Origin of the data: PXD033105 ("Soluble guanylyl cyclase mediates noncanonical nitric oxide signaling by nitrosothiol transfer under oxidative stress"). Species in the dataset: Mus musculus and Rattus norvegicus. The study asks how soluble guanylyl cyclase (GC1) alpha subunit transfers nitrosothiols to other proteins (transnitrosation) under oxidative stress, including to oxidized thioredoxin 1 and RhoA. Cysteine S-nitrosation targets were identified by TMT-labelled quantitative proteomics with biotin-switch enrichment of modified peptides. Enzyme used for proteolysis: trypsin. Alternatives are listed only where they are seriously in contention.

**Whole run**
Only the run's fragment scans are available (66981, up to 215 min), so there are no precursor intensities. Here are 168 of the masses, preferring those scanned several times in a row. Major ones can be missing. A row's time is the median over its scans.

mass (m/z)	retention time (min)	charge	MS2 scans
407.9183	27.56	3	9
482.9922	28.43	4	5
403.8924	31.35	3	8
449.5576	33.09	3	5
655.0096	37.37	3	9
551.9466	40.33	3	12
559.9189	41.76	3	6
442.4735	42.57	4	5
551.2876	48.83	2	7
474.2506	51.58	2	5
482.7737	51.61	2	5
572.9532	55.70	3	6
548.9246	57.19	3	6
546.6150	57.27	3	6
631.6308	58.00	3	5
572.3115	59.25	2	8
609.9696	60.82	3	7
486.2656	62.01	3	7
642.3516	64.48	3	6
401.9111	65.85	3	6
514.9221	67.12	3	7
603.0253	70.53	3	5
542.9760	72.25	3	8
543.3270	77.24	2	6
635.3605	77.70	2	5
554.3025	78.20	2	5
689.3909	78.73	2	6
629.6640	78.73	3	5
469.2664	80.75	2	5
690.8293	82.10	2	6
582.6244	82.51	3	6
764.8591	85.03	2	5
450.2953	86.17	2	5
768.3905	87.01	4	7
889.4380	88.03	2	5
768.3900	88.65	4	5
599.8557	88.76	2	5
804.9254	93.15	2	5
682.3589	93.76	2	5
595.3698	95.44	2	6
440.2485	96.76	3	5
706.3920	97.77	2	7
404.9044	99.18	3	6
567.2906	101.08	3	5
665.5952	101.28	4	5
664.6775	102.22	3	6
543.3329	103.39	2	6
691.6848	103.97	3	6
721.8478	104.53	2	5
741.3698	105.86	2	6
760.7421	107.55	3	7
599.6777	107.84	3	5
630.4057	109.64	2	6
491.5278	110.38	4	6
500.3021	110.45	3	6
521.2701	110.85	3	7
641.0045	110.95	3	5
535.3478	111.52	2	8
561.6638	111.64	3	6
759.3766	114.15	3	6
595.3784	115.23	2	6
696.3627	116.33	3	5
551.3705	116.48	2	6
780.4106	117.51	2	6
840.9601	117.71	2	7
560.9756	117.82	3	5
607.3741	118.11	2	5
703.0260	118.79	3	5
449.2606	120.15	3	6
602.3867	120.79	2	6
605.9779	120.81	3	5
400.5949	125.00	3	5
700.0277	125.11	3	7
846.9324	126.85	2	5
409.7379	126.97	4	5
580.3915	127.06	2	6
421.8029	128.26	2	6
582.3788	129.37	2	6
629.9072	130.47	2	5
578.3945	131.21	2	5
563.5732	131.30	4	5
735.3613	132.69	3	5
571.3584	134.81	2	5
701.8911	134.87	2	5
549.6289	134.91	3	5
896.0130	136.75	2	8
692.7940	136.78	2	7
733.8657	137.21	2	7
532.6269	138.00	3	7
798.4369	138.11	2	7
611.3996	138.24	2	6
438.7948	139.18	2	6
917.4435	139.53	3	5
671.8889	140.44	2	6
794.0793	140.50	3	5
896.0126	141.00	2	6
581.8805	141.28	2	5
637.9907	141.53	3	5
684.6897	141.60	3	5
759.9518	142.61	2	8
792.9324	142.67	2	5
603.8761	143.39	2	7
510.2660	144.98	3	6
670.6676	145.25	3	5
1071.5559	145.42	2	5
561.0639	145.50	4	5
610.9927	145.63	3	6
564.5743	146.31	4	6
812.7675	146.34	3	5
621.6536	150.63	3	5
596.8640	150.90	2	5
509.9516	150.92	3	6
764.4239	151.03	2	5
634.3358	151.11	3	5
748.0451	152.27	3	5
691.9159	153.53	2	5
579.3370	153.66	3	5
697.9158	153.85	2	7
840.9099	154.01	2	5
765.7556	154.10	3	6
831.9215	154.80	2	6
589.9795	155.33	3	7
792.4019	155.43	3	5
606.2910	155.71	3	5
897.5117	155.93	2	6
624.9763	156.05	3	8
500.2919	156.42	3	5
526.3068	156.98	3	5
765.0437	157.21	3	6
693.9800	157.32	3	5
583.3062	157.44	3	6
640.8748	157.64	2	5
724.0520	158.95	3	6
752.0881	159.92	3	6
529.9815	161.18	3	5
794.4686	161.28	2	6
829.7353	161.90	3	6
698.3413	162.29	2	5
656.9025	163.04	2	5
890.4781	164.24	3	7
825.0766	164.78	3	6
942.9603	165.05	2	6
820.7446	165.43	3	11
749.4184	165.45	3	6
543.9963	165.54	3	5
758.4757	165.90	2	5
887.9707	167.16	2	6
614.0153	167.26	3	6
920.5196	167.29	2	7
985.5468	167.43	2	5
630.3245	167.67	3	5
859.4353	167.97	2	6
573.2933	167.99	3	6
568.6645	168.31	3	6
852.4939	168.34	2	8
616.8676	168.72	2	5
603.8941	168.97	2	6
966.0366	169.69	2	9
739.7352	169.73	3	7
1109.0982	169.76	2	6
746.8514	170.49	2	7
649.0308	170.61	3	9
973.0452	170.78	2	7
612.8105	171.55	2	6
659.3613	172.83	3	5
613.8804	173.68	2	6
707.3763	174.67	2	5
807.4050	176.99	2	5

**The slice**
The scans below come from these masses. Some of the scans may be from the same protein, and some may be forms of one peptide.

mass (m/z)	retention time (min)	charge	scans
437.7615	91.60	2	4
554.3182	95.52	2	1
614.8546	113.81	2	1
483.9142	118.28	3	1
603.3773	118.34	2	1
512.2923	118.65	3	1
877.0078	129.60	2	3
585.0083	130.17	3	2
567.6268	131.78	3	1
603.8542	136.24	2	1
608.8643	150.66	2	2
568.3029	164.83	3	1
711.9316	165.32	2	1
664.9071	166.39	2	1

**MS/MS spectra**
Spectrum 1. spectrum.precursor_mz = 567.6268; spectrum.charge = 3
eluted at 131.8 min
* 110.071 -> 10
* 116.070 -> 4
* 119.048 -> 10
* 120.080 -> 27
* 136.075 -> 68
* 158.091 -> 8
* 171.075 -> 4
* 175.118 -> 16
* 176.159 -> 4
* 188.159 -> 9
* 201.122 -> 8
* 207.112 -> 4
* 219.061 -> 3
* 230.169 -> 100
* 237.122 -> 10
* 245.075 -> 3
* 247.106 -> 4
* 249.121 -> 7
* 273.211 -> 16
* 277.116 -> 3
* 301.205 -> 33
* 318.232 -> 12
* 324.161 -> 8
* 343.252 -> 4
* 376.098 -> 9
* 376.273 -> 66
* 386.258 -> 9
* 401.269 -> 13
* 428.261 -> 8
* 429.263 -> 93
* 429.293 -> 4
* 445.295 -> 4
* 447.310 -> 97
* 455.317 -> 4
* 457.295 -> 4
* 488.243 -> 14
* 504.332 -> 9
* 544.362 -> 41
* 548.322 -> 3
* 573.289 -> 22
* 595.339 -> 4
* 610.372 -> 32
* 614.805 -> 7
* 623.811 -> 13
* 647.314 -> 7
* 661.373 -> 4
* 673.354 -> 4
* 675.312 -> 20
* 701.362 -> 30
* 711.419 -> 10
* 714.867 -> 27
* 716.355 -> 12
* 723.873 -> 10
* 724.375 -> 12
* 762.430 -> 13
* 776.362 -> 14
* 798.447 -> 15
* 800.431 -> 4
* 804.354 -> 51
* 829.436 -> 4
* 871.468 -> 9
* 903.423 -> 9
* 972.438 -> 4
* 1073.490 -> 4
Best candidate: (tmt)-AQPC(mmts)EVSTYAK(tmt)
Probability correct: 0.99
Source protein: Diacylglycerol kinase alpha (Dgka, P51556, Rattus norvegicus)
Peak identities: whole tag at 230.17, y2 at 447.31, b2 at 429.26, imm Y at 136.08, y1 at 376.27, b5 at 804.35, b1 at 301.21, y3 at 610.37, b4 at 675.31, a1 at 273.21, y5 at 798.45, a5 at 776.36, a2 at 401.27, y4 at 711.42, internal PC(mmts)E at 376.10, b6 at 903.42, a4 at 647.31, b8-H2O at 1073.49, b7-H2O at 972.44

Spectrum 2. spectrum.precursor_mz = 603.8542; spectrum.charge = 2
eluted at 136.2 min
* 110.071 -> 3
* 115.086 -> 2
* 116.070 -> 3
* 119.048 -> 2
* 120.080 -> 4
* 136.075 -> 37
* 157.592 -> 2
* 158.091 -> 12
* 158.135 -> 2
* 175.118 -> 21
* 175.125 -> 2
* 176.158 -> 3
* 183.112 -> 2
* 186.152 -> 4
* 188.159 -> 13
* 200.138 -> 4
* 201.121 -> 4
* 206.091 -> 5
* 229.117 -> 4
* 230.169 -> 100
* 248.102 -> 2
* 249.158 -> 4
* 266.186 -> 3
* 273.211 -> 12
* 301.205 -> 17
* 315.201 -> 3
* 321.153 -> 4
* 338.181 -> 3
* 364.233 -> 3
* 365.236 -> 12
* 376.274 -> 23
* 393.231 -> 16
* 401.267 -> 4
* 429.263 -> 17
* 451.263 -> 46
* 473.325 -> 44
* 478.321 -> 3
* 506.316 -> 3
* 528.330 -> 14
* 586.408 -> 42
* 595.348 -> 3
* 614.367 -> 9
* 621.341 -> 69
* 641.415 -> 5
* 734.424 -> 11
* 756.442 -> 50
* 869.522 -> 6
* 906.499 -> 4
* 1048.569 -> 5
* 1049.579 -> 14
Best candidate: (tmt)-AQVLDLYR
Probability correct: 0.99
Source protein: LYR motif-containing protein 4 (Lyrm4, Q8K215, Mus musculus)
Peak identities: whole tag at 230.17, b5 at 756.44, y3 at 451.26, imm Y at 136.08, y1 at 175.12, b2 at 429.26, b1 at 301.21, b3 at 528.33, y1-NH3 at 158.09, a1 at 273.21, b6 at 869.52, b4 at 641.42, y7 at 906.50, a2 at 401.27, y2-NH3 at 321.15, y2 at 338.18

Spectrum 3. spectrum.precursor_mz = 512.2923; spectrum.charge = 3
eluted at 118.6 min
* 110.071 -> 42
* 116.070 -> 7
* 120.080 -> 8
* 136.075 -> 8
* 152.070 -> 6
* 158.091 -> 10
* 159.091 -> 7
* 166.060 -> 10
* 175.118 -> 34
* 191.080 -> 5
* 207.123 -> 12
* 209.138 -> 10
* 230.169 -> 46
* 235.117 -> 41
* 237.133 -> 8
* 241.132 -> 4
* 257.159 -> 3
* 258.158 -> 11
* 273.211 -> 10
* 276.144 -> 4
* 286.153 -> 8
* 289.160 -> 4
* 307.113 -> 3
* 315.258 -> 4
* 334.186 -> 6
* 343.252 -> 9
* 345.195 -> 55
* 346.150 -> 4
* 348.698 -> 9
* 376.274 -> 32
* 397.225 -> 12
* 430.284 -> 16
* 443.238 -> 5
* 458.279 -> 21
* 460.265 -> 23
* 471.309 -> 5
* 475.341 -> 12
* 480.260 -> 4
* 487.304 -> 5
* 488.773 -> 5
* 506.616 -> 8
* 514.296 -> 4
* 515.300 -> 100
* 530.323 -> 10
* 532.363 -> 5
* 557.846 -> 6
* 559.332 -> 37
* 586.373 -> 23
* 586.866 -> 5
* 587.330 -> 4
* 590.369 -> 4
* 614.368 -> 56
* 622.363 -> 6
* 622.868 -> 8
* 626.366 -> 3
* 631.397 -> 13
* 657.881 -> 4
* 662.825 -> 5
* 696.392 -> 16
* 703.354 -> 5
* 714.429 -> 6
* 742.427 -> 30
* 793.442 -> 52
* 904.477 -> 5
Best candidate: (tmt)-DIGVQPHVWVR
Probability correct: 0.99
Source protein: Diacylglycerol kinase alpha (Dgka, P51556, Rattus norvegicus)
Peak identities: b3 at 515.30, b4 at 614.37, b1 at 345.20, y6 at 793.44, whole tag at 230.17, imm H at 110.07, internal PH at 235.12, y4 at 559.33, y1 at 175.12, b5 at 742.43, a4 at 586.37, y3 at 460.27, b2 at 458.28, a2 at 430.28, y5 at 696.39, internal PH-CO at 207.12, y6++ at 397.23, internal VW-CO at 258.16, internal HV-CO at 209.14, y1-NH3 at 158.09, y5++ at 348.70, precursor-NH3+++ at 506.62, internal VW at 286.15, internal HV at 237.13, imm W at 159.09, internal PHV at 334.19, a5 at 714.43, b7++ at 488.77, a3 at 487.30, y7-NH3 at 904.48, y3-NH3 at 443.24, y10-NH3++ at 587.33, b7-NH3++ at 480.26, y2-NH3 at 257.16

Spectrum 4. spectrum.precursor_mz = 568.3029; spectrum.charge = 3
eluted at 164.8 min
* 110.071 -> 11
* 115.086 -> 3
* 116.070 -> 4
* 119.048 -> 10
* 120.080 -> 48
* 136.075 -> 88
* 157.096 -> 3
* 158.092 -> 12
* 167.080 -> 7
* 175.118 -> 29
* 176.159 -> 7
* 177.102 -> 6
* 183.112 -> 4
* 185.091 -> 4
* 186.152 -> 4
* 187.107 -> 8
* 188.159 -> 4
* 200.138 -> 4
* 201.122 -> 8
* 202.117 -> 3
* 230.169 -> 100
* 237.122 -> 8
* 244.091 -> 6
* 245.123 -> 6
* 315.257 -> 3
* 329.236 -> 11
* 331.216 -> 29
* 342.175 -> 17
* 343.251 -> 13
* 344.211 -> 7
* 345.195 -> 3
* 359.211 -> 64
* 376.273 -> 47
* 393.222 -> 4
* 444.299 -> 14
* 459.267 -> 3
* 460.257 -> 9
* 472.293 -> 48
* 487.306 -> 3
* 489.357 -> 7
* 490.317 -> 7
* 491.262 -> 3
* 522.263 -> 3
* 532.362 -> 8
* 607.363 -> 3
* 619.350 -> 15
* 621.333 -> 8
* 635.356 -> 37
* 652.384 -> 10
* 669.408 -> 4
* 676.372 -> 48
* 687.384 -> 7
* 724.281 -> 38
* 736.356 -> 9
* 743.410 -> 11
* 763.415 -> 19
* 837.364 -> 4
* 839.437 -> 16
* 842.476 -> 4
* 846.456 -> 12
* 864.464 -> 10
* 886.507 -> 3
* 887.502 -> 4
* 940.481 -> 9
Best candidate: (tmt)-EIYQTYGFLPSR
Probability correct: 0.99
Source protein: Heat shock 70 kDa protein 13 (Hspa13, O35162, Rattus norvegicus)
Peak identities: whole tag at 230.17, imm Y at 136.08, b1 at 359.21, y6 at 676.37, b2 at 472.29, imm F at 120.08, b3 at 635.36, y1 at 175.12, a1 at 331.22, b4 at 763.42, y3-NH3 at 342.18, y7 at 839.44, y5 at 619.35, a2 at 444.30, y1-NH3 at 158.09, b5-H2O at 846.46, b5 at 864.46, y8 at 940.48, internal PS-H2O at 167.08, y2-NH3 at 245.12, internal PS at 185.09, a3 at 607.36, internal PS-CO at 157.10
Probably co-isolated: (tmt)-TEC(mmts)DIQDVEFAR (3+, m/z 567.60): y3 at 393.22, b2 at 460.26, y4 at 522.26, y5 at 621.33, b4 at 724.28, y6 at 736.36, b5 at 837.36

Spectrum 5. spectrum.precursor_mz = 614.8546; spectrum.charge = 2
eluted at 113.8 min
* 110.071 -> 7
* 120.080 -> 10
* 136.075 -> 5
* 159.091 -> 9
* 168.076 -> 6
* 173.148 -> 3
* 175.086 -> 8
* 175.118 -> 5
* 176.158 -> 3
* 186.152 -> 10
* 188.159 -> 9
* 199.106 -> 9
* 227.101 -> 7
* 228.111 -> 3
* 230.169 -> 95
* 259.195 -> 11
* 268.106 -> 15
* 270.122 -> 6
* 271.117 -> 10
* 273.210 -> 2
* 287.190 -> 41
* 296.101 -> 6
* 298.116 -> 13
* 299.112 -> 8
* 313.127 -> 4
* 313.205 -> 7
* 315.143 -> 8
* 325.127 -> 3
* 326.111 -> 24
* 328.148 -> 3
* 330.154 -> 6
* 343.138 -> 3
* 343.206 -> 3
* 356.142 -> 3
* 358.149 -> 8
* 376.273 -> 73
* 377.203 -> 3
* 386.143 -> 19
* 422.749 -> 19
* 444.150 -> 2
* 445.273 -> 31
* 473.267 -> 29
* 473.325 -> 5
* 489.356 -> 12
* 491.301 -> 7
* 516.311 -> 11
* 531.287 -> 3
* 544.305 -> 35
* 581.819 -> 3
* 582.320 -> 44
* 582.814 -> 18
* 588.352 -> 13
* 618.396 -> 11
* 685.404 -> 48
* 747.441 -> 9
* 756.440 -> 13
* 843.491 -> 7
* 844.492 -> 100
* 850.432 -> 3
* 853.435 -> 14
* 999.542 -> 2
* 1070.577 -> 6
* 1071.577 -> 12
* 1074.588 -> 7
Best candidate: (tmt)-GWAPPDK(tmt)
Probability correct: 0.99
Source protein: Metalloproteinase inhibitor 3 (Timp3, P48032, Rattus norvegicus)
Peak identities: whole tag at 230.17, y1 at 376.27, y4 at 685.40, b1 at 287.19, b3 at 544.31, a2 at 445.27, b2 at 473.27, b6 at 853.44, y5 at 756.44, y3 at 588.35, a1 at 259.20, a3 at 516.31, imm W at 159.09, y2 at 491.30, y4++ at 343.21

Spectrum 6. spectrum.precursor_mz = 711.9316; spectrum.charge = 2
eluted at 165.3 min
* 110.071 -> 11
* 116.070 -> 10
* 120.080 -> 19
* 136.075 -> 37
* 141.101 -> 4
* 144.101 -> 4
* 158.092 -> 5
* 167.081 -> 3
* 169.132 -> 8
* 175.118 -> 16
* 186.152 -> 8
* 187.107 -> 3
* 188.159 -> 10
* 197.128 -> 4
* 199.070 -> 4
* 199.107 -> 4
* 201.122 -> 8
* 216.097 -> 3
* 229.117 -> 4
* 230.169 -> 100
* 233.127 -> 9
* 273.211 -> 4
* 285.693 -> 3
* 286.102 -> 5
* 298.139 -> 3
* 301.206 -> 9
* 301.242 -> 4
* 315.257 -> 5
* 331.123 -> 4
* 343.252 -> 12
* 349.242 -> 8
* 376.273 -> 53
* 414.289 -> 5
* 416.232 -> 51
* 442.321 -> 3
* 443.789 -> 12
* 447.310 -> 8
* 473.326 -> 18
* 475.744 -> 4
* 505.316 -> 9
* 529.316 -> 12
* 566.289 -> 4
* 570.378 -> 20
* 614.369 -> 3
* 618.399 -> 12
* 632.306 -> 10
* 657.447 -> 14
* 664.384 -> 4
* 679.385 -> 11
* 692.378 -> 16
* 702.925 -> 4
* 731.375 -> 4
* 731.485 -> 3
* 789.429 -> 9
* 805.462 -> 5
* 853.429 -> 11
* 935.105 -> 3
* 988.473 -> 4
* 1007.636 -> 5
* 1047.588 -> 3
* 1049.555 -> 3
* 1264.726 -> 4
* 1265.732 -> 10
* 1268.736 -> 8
Best candidate: (tmt)-ADLYILEK(tmt)
Probability correct: 0.99
Source protein: Transcription elongation factor, mitochondrial (Tefm, Q4KM51, Rattus norvegicus)
Peak identities: whole tag at 230.17, y1 at 376.27, b2 at 416.23, imm Y at 136.08, b4 at 692.38, b3 at 529.32, y3 at 618.40, y2 at 505.32, b1 at 301.21, b5 at 805.46, y6 at 1007.64, a1 at 273.21, a4 at 664.38, precursor-H2O++ at 702.93, b7 at 1047.59, y4 at 731.49

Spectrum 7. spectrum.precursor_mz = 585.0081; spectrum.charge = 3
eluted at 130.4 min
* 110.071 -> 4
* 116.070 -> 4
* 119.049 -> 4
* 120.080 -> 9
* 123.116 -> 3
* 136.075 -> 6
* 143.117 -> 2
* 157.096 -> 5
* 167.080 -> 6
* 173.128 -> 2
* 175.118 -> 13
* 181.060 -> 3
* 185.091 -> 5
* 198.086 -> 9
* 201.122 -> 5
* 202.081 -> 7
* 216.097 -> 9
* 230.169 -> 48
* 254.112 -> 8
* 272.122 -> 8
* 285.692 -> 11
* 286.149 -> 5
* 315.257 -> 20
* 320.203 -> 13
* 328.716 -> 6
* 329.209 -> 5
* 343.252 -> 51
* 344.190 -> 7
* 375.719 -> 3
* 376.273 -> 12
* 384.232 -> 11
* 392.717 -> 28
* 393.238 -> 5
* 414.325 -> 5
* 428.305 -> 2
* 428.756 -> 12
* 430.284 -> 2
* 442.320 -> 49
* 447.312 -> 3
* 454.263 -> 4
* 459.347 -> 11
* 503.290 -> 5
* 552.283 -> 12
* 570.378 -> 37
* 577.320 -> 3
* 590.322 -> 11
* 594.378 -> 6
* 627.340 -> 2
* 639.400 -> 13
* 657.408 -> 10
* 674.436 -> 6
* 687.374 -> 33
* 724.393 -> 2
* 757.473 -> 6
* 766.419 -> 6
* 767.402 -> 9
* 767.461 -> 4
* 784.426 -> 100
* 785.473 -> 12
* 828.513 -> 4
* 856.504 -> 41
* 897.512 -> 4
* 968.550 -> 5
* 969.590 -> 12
Best candidate: (tmt)-LVQSQALPPSSLQR
Probability correct: 0.99
Source protein: Nicastrin (Ncstn, Q8CGU6, Rattus norvegicus)
Peak identities: y7 at 784.43, b1 at 343.25, b2 at 442.32, whole tag at 230.17, b6 at 856.50, b3 at 570.38, y6 at 687.37, y7++ at 392.72, a1 at 315.26, y1 at 175.12, b4-H2O at 639.40, b5 at 785.47, b7 at 969.59, y5 at 590.32, b4 at 657.41, internal QS at 216.10, y7-NH3 at 767.40, internal QS-H2O at 198.09, internal PSS-H2O at 254.11, internal PSS at 272.12, y6++ at 344.19, internal PS-H2O at 167.08, a5 at 757.47, y7-H2O at 766.42, a2 at 414.33, y4 at 503.29, y9 at 968.55, internal PS-CO at 157.10, internal SL at 201.12, internal PS at 185.09, y2-NH3 at 286.15, y8 at 897.51, b5-H2O at 767.46, a6 at 828.51, internal SL-CO at 173.13

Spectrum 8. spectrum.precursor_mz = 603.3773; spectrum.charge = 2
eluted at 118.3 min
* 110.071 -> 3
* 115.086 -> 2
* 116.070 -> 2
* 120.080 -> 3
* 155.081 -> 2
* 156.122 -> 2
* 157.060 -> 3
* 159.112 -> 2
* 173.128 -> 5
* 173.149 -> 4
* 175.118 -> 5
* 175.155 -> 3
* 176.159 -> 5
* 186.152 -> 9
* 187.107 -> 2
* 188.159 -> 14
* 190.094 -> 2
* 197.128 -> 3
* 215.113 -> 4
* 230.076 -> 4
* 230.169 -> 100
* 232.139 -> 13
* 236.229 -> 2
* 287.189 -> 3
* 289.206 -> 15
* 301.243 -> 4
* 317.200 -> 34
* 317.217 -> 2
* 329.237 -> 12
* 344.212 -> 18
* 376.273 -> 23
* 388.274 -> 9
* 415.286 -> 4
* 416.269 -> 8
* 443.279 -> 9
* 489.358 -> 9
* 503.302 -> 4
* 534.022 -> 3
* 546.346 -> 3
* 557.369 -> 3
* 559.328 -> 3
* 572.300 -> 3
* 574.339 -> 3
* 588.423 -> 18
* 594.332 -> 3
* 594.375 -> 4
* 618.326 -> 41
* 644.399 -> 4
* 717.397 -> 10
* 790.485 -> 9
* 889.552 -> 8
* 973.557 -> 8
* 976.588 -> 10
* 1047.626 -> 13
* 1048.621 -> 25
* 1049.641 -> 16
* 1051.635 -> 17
Best candidate: (tmt)-SVSDVLK(tmt)
Probability correct: 0.99
Source protein: Diacylglycerol kinase alpha (Dgka, P51556, Rattus norvegicus)
Peak identities: whole tag at 230.17, b4 at 618.33, b1 at 317.20, y1 at 376.27, y3 at 588.42, a1 at 289.21, b5 at 717.40, y5 at 790.49, a2 at 388.27, y2 at 489.36, y6 at 889.55, b2 at 416.27, b3 at 503.30, precursor-H2O++ at 594.38

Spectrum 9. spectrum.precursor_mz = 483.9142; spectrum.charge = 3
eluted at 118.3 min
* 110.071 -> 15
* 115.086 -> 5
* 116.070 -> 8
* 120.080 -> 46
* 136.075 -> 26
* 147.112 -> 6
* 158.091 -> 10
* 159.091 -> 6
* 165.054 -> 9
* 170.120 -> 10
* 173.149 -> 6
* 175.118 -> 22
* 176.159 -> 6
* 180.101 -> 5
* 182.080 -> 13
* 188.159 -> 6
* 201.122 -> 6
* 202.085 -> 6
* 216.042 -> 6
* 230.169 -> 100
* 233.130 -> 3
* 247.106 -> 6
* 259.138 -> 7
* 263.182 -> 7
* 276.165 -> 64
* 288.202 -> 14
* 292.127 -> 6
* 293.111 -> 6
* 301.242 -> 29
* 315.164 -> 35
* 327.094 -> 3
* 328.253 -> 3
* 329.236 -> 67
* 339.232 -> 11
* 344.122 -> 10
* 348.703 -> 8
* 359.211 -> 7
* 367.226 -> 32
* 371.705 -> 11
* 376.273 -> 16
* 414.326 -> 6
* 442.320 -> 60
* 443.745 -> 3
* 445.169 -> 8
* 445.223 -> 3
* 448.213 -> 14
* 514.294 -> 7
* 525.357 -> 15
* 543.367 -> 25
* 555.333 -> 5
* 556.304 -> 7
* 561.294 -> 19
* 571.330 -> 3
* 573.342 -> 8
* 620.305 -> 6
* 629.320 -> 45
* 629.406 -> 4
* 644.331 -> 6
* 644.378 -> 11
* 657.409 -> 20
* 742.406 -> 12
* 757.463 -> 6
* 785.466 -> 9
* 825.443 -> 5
Best candidate: (tmt)-HFDLM(ox)IGDTR
Probability correct: 0.99
Source protein: Transcription elongation factor, mitochondrial (Tefm, Q4KM51, Rattus norvegicus)
Peak identities: whole tag at 230.17, y2 at 276.17, imm F at 120.08, b3 at 629.32, b3++ at 315.16, b1 at 367.23, y1 at 175.12, y5 at 561.29, imm H at 110.07, y4 at 448.21, b4 at 742.41, b4++ at 371.71, a1 at 339.23, y1-NH3 at 158.09, y2-NH3 at 259.14, b2 at 514.29, y6-CH4SO at 644.33, b5-CH4SO at 825.44, b5++ at 445.22

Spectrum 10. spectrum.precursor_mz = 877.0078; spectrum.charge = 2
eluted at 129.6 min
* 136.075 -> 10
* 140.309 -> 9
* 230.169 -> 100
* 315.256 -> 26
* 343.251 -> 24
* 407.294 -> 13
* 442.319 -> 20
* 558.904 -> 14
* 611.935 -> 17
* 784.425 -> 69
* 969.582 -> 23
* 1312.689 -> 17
The same neutral mass as scan 7, in a different charge state. Shared peaks include scan 7's b1, b2, b7 and y7.
Best candidate: (tmt)-LVQSQALPPSSLQR
Probability correct: 0.60
Source protein: Nicastrin (Ncstn, Q8CGU6, Rattus norvegicus), if the peptide is right
Peak identities: whole tag at 230.17, y7 at 784.43, a1 at 315.26, b1 at 343.25, b7 at 969.58, b2 at 442.32

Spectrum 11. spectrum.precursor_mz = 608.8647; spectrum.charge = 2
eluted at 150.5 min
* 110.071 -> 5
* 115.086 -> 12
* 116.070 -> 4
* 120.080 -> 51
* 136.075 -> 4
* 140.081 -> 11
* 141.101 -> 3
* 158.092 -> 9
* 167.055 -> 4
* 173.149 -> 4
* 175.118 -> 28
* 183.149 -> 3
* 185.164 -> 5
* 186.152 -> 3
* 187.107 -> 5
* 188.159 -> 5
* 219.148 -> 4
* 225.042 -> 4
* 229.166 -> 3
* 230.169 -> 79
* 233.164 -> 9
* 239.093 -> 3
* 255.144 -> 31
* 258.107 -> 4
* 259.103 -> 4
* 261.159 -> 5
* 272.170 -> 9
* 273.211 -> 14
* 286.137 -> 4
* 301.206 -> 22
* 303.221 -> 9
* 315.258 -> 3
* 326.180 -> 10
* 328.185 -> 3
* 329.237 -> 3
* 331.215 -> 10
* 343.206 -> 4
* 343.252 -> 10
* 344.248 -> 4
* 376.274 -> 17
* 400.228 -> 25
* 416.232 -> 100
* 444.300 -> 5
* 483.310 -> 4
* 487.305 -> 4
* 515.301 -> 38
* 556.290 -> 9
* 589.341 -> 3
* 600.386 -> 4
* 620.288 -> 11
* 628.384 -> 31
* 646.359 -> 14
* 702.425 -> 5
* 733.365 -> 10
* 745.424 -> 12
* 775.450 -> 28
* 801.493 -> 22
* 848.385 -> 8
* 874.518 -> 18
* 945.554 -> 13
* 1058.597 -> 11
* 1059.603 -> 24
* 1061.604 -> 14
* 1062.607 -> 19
Best candidate: (tmt)-ADVLFVAPR
Probability correct: 0.99
Source protein: Nicastrin (Ncstn, Q8CGU6, Rattus norvegicus)
Peak identities: b2 at 416.23, whole tag at 230.17, imm F at 120.08, b3 at 515.30, y2-NH3 at 255.14, b4 at 628.38, b5 at 775.45, y1 at 175.12, y7 at 801.49, b1 at 301.21, b6 at 874.52, a1 at 273.21, b7 at 945.55, y3-NH3 at 326.18, y1-NH3 at 158.09, y2 at 272.17, internal LF-CO at 233.16, y6 at 702.43, internal LF at 261.16, a4 at 600.39, y3 at 343.21, a3 at 487.31, y5 at 589.34, internal DVL at 328.19

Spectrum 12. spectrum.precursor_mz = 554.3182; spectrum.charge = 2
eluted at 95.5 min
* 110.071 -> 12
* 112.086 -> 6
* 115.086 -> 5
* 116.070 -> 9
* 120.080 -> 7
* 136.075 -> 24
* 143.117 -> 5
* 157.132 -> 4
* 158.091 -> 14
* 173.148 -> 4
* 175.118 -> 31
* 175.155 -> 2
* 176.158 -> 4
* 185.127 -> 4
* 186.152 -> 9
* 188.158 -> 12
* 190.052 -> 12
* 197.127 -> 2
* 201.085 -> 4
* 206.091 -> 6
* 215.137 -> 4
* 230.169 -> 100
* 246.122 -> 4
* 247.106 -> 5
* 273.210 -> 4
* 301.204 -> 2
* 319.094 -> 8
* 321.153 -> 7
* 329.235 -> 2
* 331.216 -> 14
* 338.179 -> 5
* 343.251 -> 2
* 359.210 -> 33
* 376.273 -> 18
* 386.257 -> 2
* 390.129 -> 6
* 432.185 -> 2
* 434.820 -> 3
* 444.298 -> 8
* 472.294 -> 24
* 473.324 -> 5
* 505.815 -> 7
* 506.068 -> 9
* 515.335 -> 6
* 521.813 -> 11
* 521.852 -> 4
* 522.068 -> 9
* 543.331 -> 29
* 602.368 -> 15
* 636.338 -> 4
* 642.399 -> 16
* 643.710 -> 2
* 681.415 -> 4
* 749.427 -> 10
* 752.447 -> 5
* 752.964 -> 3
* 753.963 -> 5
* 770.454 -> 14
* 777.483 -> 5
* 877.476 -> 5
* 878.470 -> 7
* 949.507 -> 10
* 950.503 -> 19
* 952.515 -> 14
Best candidate: (tmt)-ELAVQYR
Probability correct: 0.98
Source protein: Transcription elongation factor, mitochondrial (Tefm, Q4KM51, Rattus norvegicus)
Peak identities: whole tag at 230.17, b1 at 359.21, y1 at 175.12, b3 at 543.33, imm Y at 136.08, b2 at 472.29, b4 at 642.40, b5 at 770.45, y1-NH3 at 158.09, a1 at 331.22, y6 at 749.43, a2 at 444.30, y2-NH3 at 321.15, imm R-NH3 at 112.09, a3 at 515.34, b5-H2O at 752.45, y2 at 338.18, y5 at 636.34

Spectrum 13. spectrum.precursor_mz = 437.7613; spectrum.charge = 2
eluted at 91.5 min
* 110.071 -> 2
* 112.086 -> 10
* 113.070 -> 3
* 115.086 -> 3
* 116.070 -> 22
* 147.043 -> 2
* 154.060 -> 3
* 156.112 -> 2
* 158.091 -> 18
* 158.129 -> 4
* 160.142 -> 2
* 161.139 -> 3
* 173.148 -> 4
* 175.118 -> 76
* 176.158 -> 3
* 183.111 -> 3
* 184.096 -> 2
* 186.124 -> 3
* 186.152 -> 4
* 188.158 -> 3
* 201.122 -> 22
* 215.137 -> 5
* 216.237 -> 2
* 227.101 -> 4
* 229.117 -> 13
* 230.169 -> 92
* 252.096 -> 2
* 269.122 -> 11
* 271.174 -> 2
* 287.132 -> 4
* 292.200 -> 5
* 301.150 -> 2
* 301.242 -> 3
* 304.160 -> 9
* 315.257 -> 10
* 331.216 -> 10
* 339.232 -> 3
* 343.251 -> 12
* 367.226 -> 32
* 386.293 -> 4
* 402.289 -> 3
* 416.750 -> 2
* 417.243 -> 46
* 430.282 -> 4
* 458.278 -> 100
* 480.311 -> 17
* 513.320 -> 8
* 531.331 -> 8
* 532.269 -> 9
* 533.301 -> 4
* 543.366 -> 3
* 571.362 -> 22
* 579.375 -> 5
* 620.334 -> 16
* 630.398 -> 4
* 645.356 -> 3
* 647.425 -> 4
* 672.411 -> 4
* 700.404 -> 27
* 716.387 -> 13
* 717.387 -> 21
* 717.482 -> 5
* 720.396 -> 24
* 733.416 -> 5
Best candidate: unknown

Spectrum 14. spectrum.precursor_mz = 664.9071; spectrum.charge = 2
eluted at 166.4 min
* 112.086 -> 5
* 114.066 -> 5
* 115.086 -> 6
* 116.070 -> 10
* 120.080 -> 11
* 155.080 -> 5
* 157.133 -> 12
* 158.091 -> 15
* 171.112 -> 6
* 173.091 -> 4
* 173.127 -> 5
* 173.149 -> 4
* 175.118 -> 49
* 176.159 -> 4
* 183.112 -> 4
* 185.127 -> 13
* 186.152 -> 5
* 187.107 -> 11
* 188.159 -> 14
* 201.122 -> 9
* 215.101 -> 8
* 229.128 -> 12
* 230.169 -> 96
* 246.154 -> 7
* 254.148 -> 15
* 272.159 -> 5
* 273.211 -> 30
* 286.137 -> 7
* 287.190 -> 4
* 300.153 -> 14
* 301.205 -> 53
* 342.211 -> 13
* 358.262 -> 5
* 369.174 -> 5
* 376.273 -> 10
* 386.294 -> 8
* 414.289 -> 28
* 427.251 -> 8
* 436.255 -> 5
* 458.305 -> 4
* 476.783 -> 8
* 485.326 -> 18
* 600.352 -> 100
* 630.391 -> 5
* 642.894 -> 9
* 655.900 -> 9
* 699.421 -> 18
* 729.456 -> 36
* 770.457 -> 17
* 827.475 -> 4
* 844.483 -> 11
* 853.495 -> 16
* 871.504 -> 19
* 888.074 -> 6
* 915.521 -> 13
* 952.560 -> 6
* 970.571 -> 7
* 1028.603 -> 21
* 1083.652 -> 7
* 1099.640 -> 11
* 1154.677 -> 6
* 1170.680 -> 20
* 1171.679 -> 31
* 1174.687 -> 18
Best candidate: (tmt)-ALADVATVLAR
Probability correct: 0.99
Source protein: Nicastrin (Ncstn, Q8CGU6, Rattus norvegicus)
Peak identities: b4 at 600.35, whole tag at 230.17, b1 at 301.21, y1 at 175.12, y7 at 729.46, a1 at 273.21, b2 at 414.29, y10 at 1028.60, b7 at 871.50, b3 at 485.33, b5 at 699.42, b6 at 770.46, b7-H2O at 853.50, y1-NH3 at 158.09, internal VAT-H2O at 254.15, internal LAD at 300.15, y9 at 915.52, internal LA at 185.13, y3-NH3 at 342.21, y2-NH3 at 229.13, internal LA-CO at 157.13, y8 at 844.48, internal DV-CO at 187.11, internal TV at 201.12, precursor-H2O++ at 655.90, a2 at 386.29, internal DV at 215.10, y2 at 246.15, b8 at 970.57, b9 at 1083.65, internal ADV at 286.14, internal VA at 171.11, b8-H2O at 952.56, internal VAT at 272.16, y6 at 630.39, imm R-NH3 at 112.09, internal AT-H2O at 155.08, internal TV-CO at 173.13, internal AT at 173.09, internal TV-H2O at 183.11, y4 at 458.31

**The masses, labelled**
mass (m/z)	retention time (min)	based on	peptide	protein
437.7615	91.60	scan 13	no label	-
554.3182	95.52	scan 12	(tmt)-ELAVQYR	Tefm
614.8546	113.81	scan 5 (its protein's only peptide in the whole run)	(tmt)-GWAPPDK(tmt)	Timp3 (rests on one peptide)
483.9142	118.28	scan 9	(tmt)-HFDLM(ox)IGDTR	Tefm
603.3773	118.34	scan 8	(tmt)-SVSDVLK(tmt)	Dgka
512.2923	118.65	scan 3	(tmt)-DIGVQPHVWVR	Dgka
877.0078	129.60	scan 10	(tmt)-LVQSQALPPSSLQR (uncertain)	Ncstn, if the peptide is right
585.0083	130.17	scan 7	(tmt)-LVQSQALPPSSLQR	Ncstn
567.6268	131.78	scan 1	(tmt)-AQPC(mmts)EVSTYAK(tmt)	Dgka
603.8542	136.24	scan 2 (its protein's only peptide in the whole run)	(tmt)-AQVLDLYR	Lyrm4 (rests on one peptide)
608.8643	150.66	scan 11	(tmt)-ADVLFVAPR	Ncstn
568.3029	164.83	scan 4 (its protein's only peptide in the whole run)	(tmt)-EIYQTYGFLPSR	Hspa13 (rests on one peptide)
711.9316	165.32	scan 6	(tmt)-ADLYILEK(tmt)	Tefm
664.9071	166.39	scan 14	(tmt)-ALADVATVLAR	Ncstn

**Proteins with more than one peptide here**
- Scans 1, 3 and 8: 3 peptides of Diacylglycerol kinase alpha (Dgka, P51556, Rattus norvegicus). These scans cover residues 26-32, 248-258 and 262-272 of its 727 residues.
- Scans 6, 9 and 12: 3 peptides of Transcription elongation factor, mitochondrial (Tefm, Q4KM51, Rattus norvegicus). These scans cover residues 229-236, 287-296 and 323-329 of its 365 residues.
- Scans 7, 11 and 14: 3 peptides of Nicastrin (Ncstn, Q8CGU6, Rattus norvegicus). These scans cover residues 415-428, 485-495 and 693-701 of its 708 residues. Scan 10 may belong here too.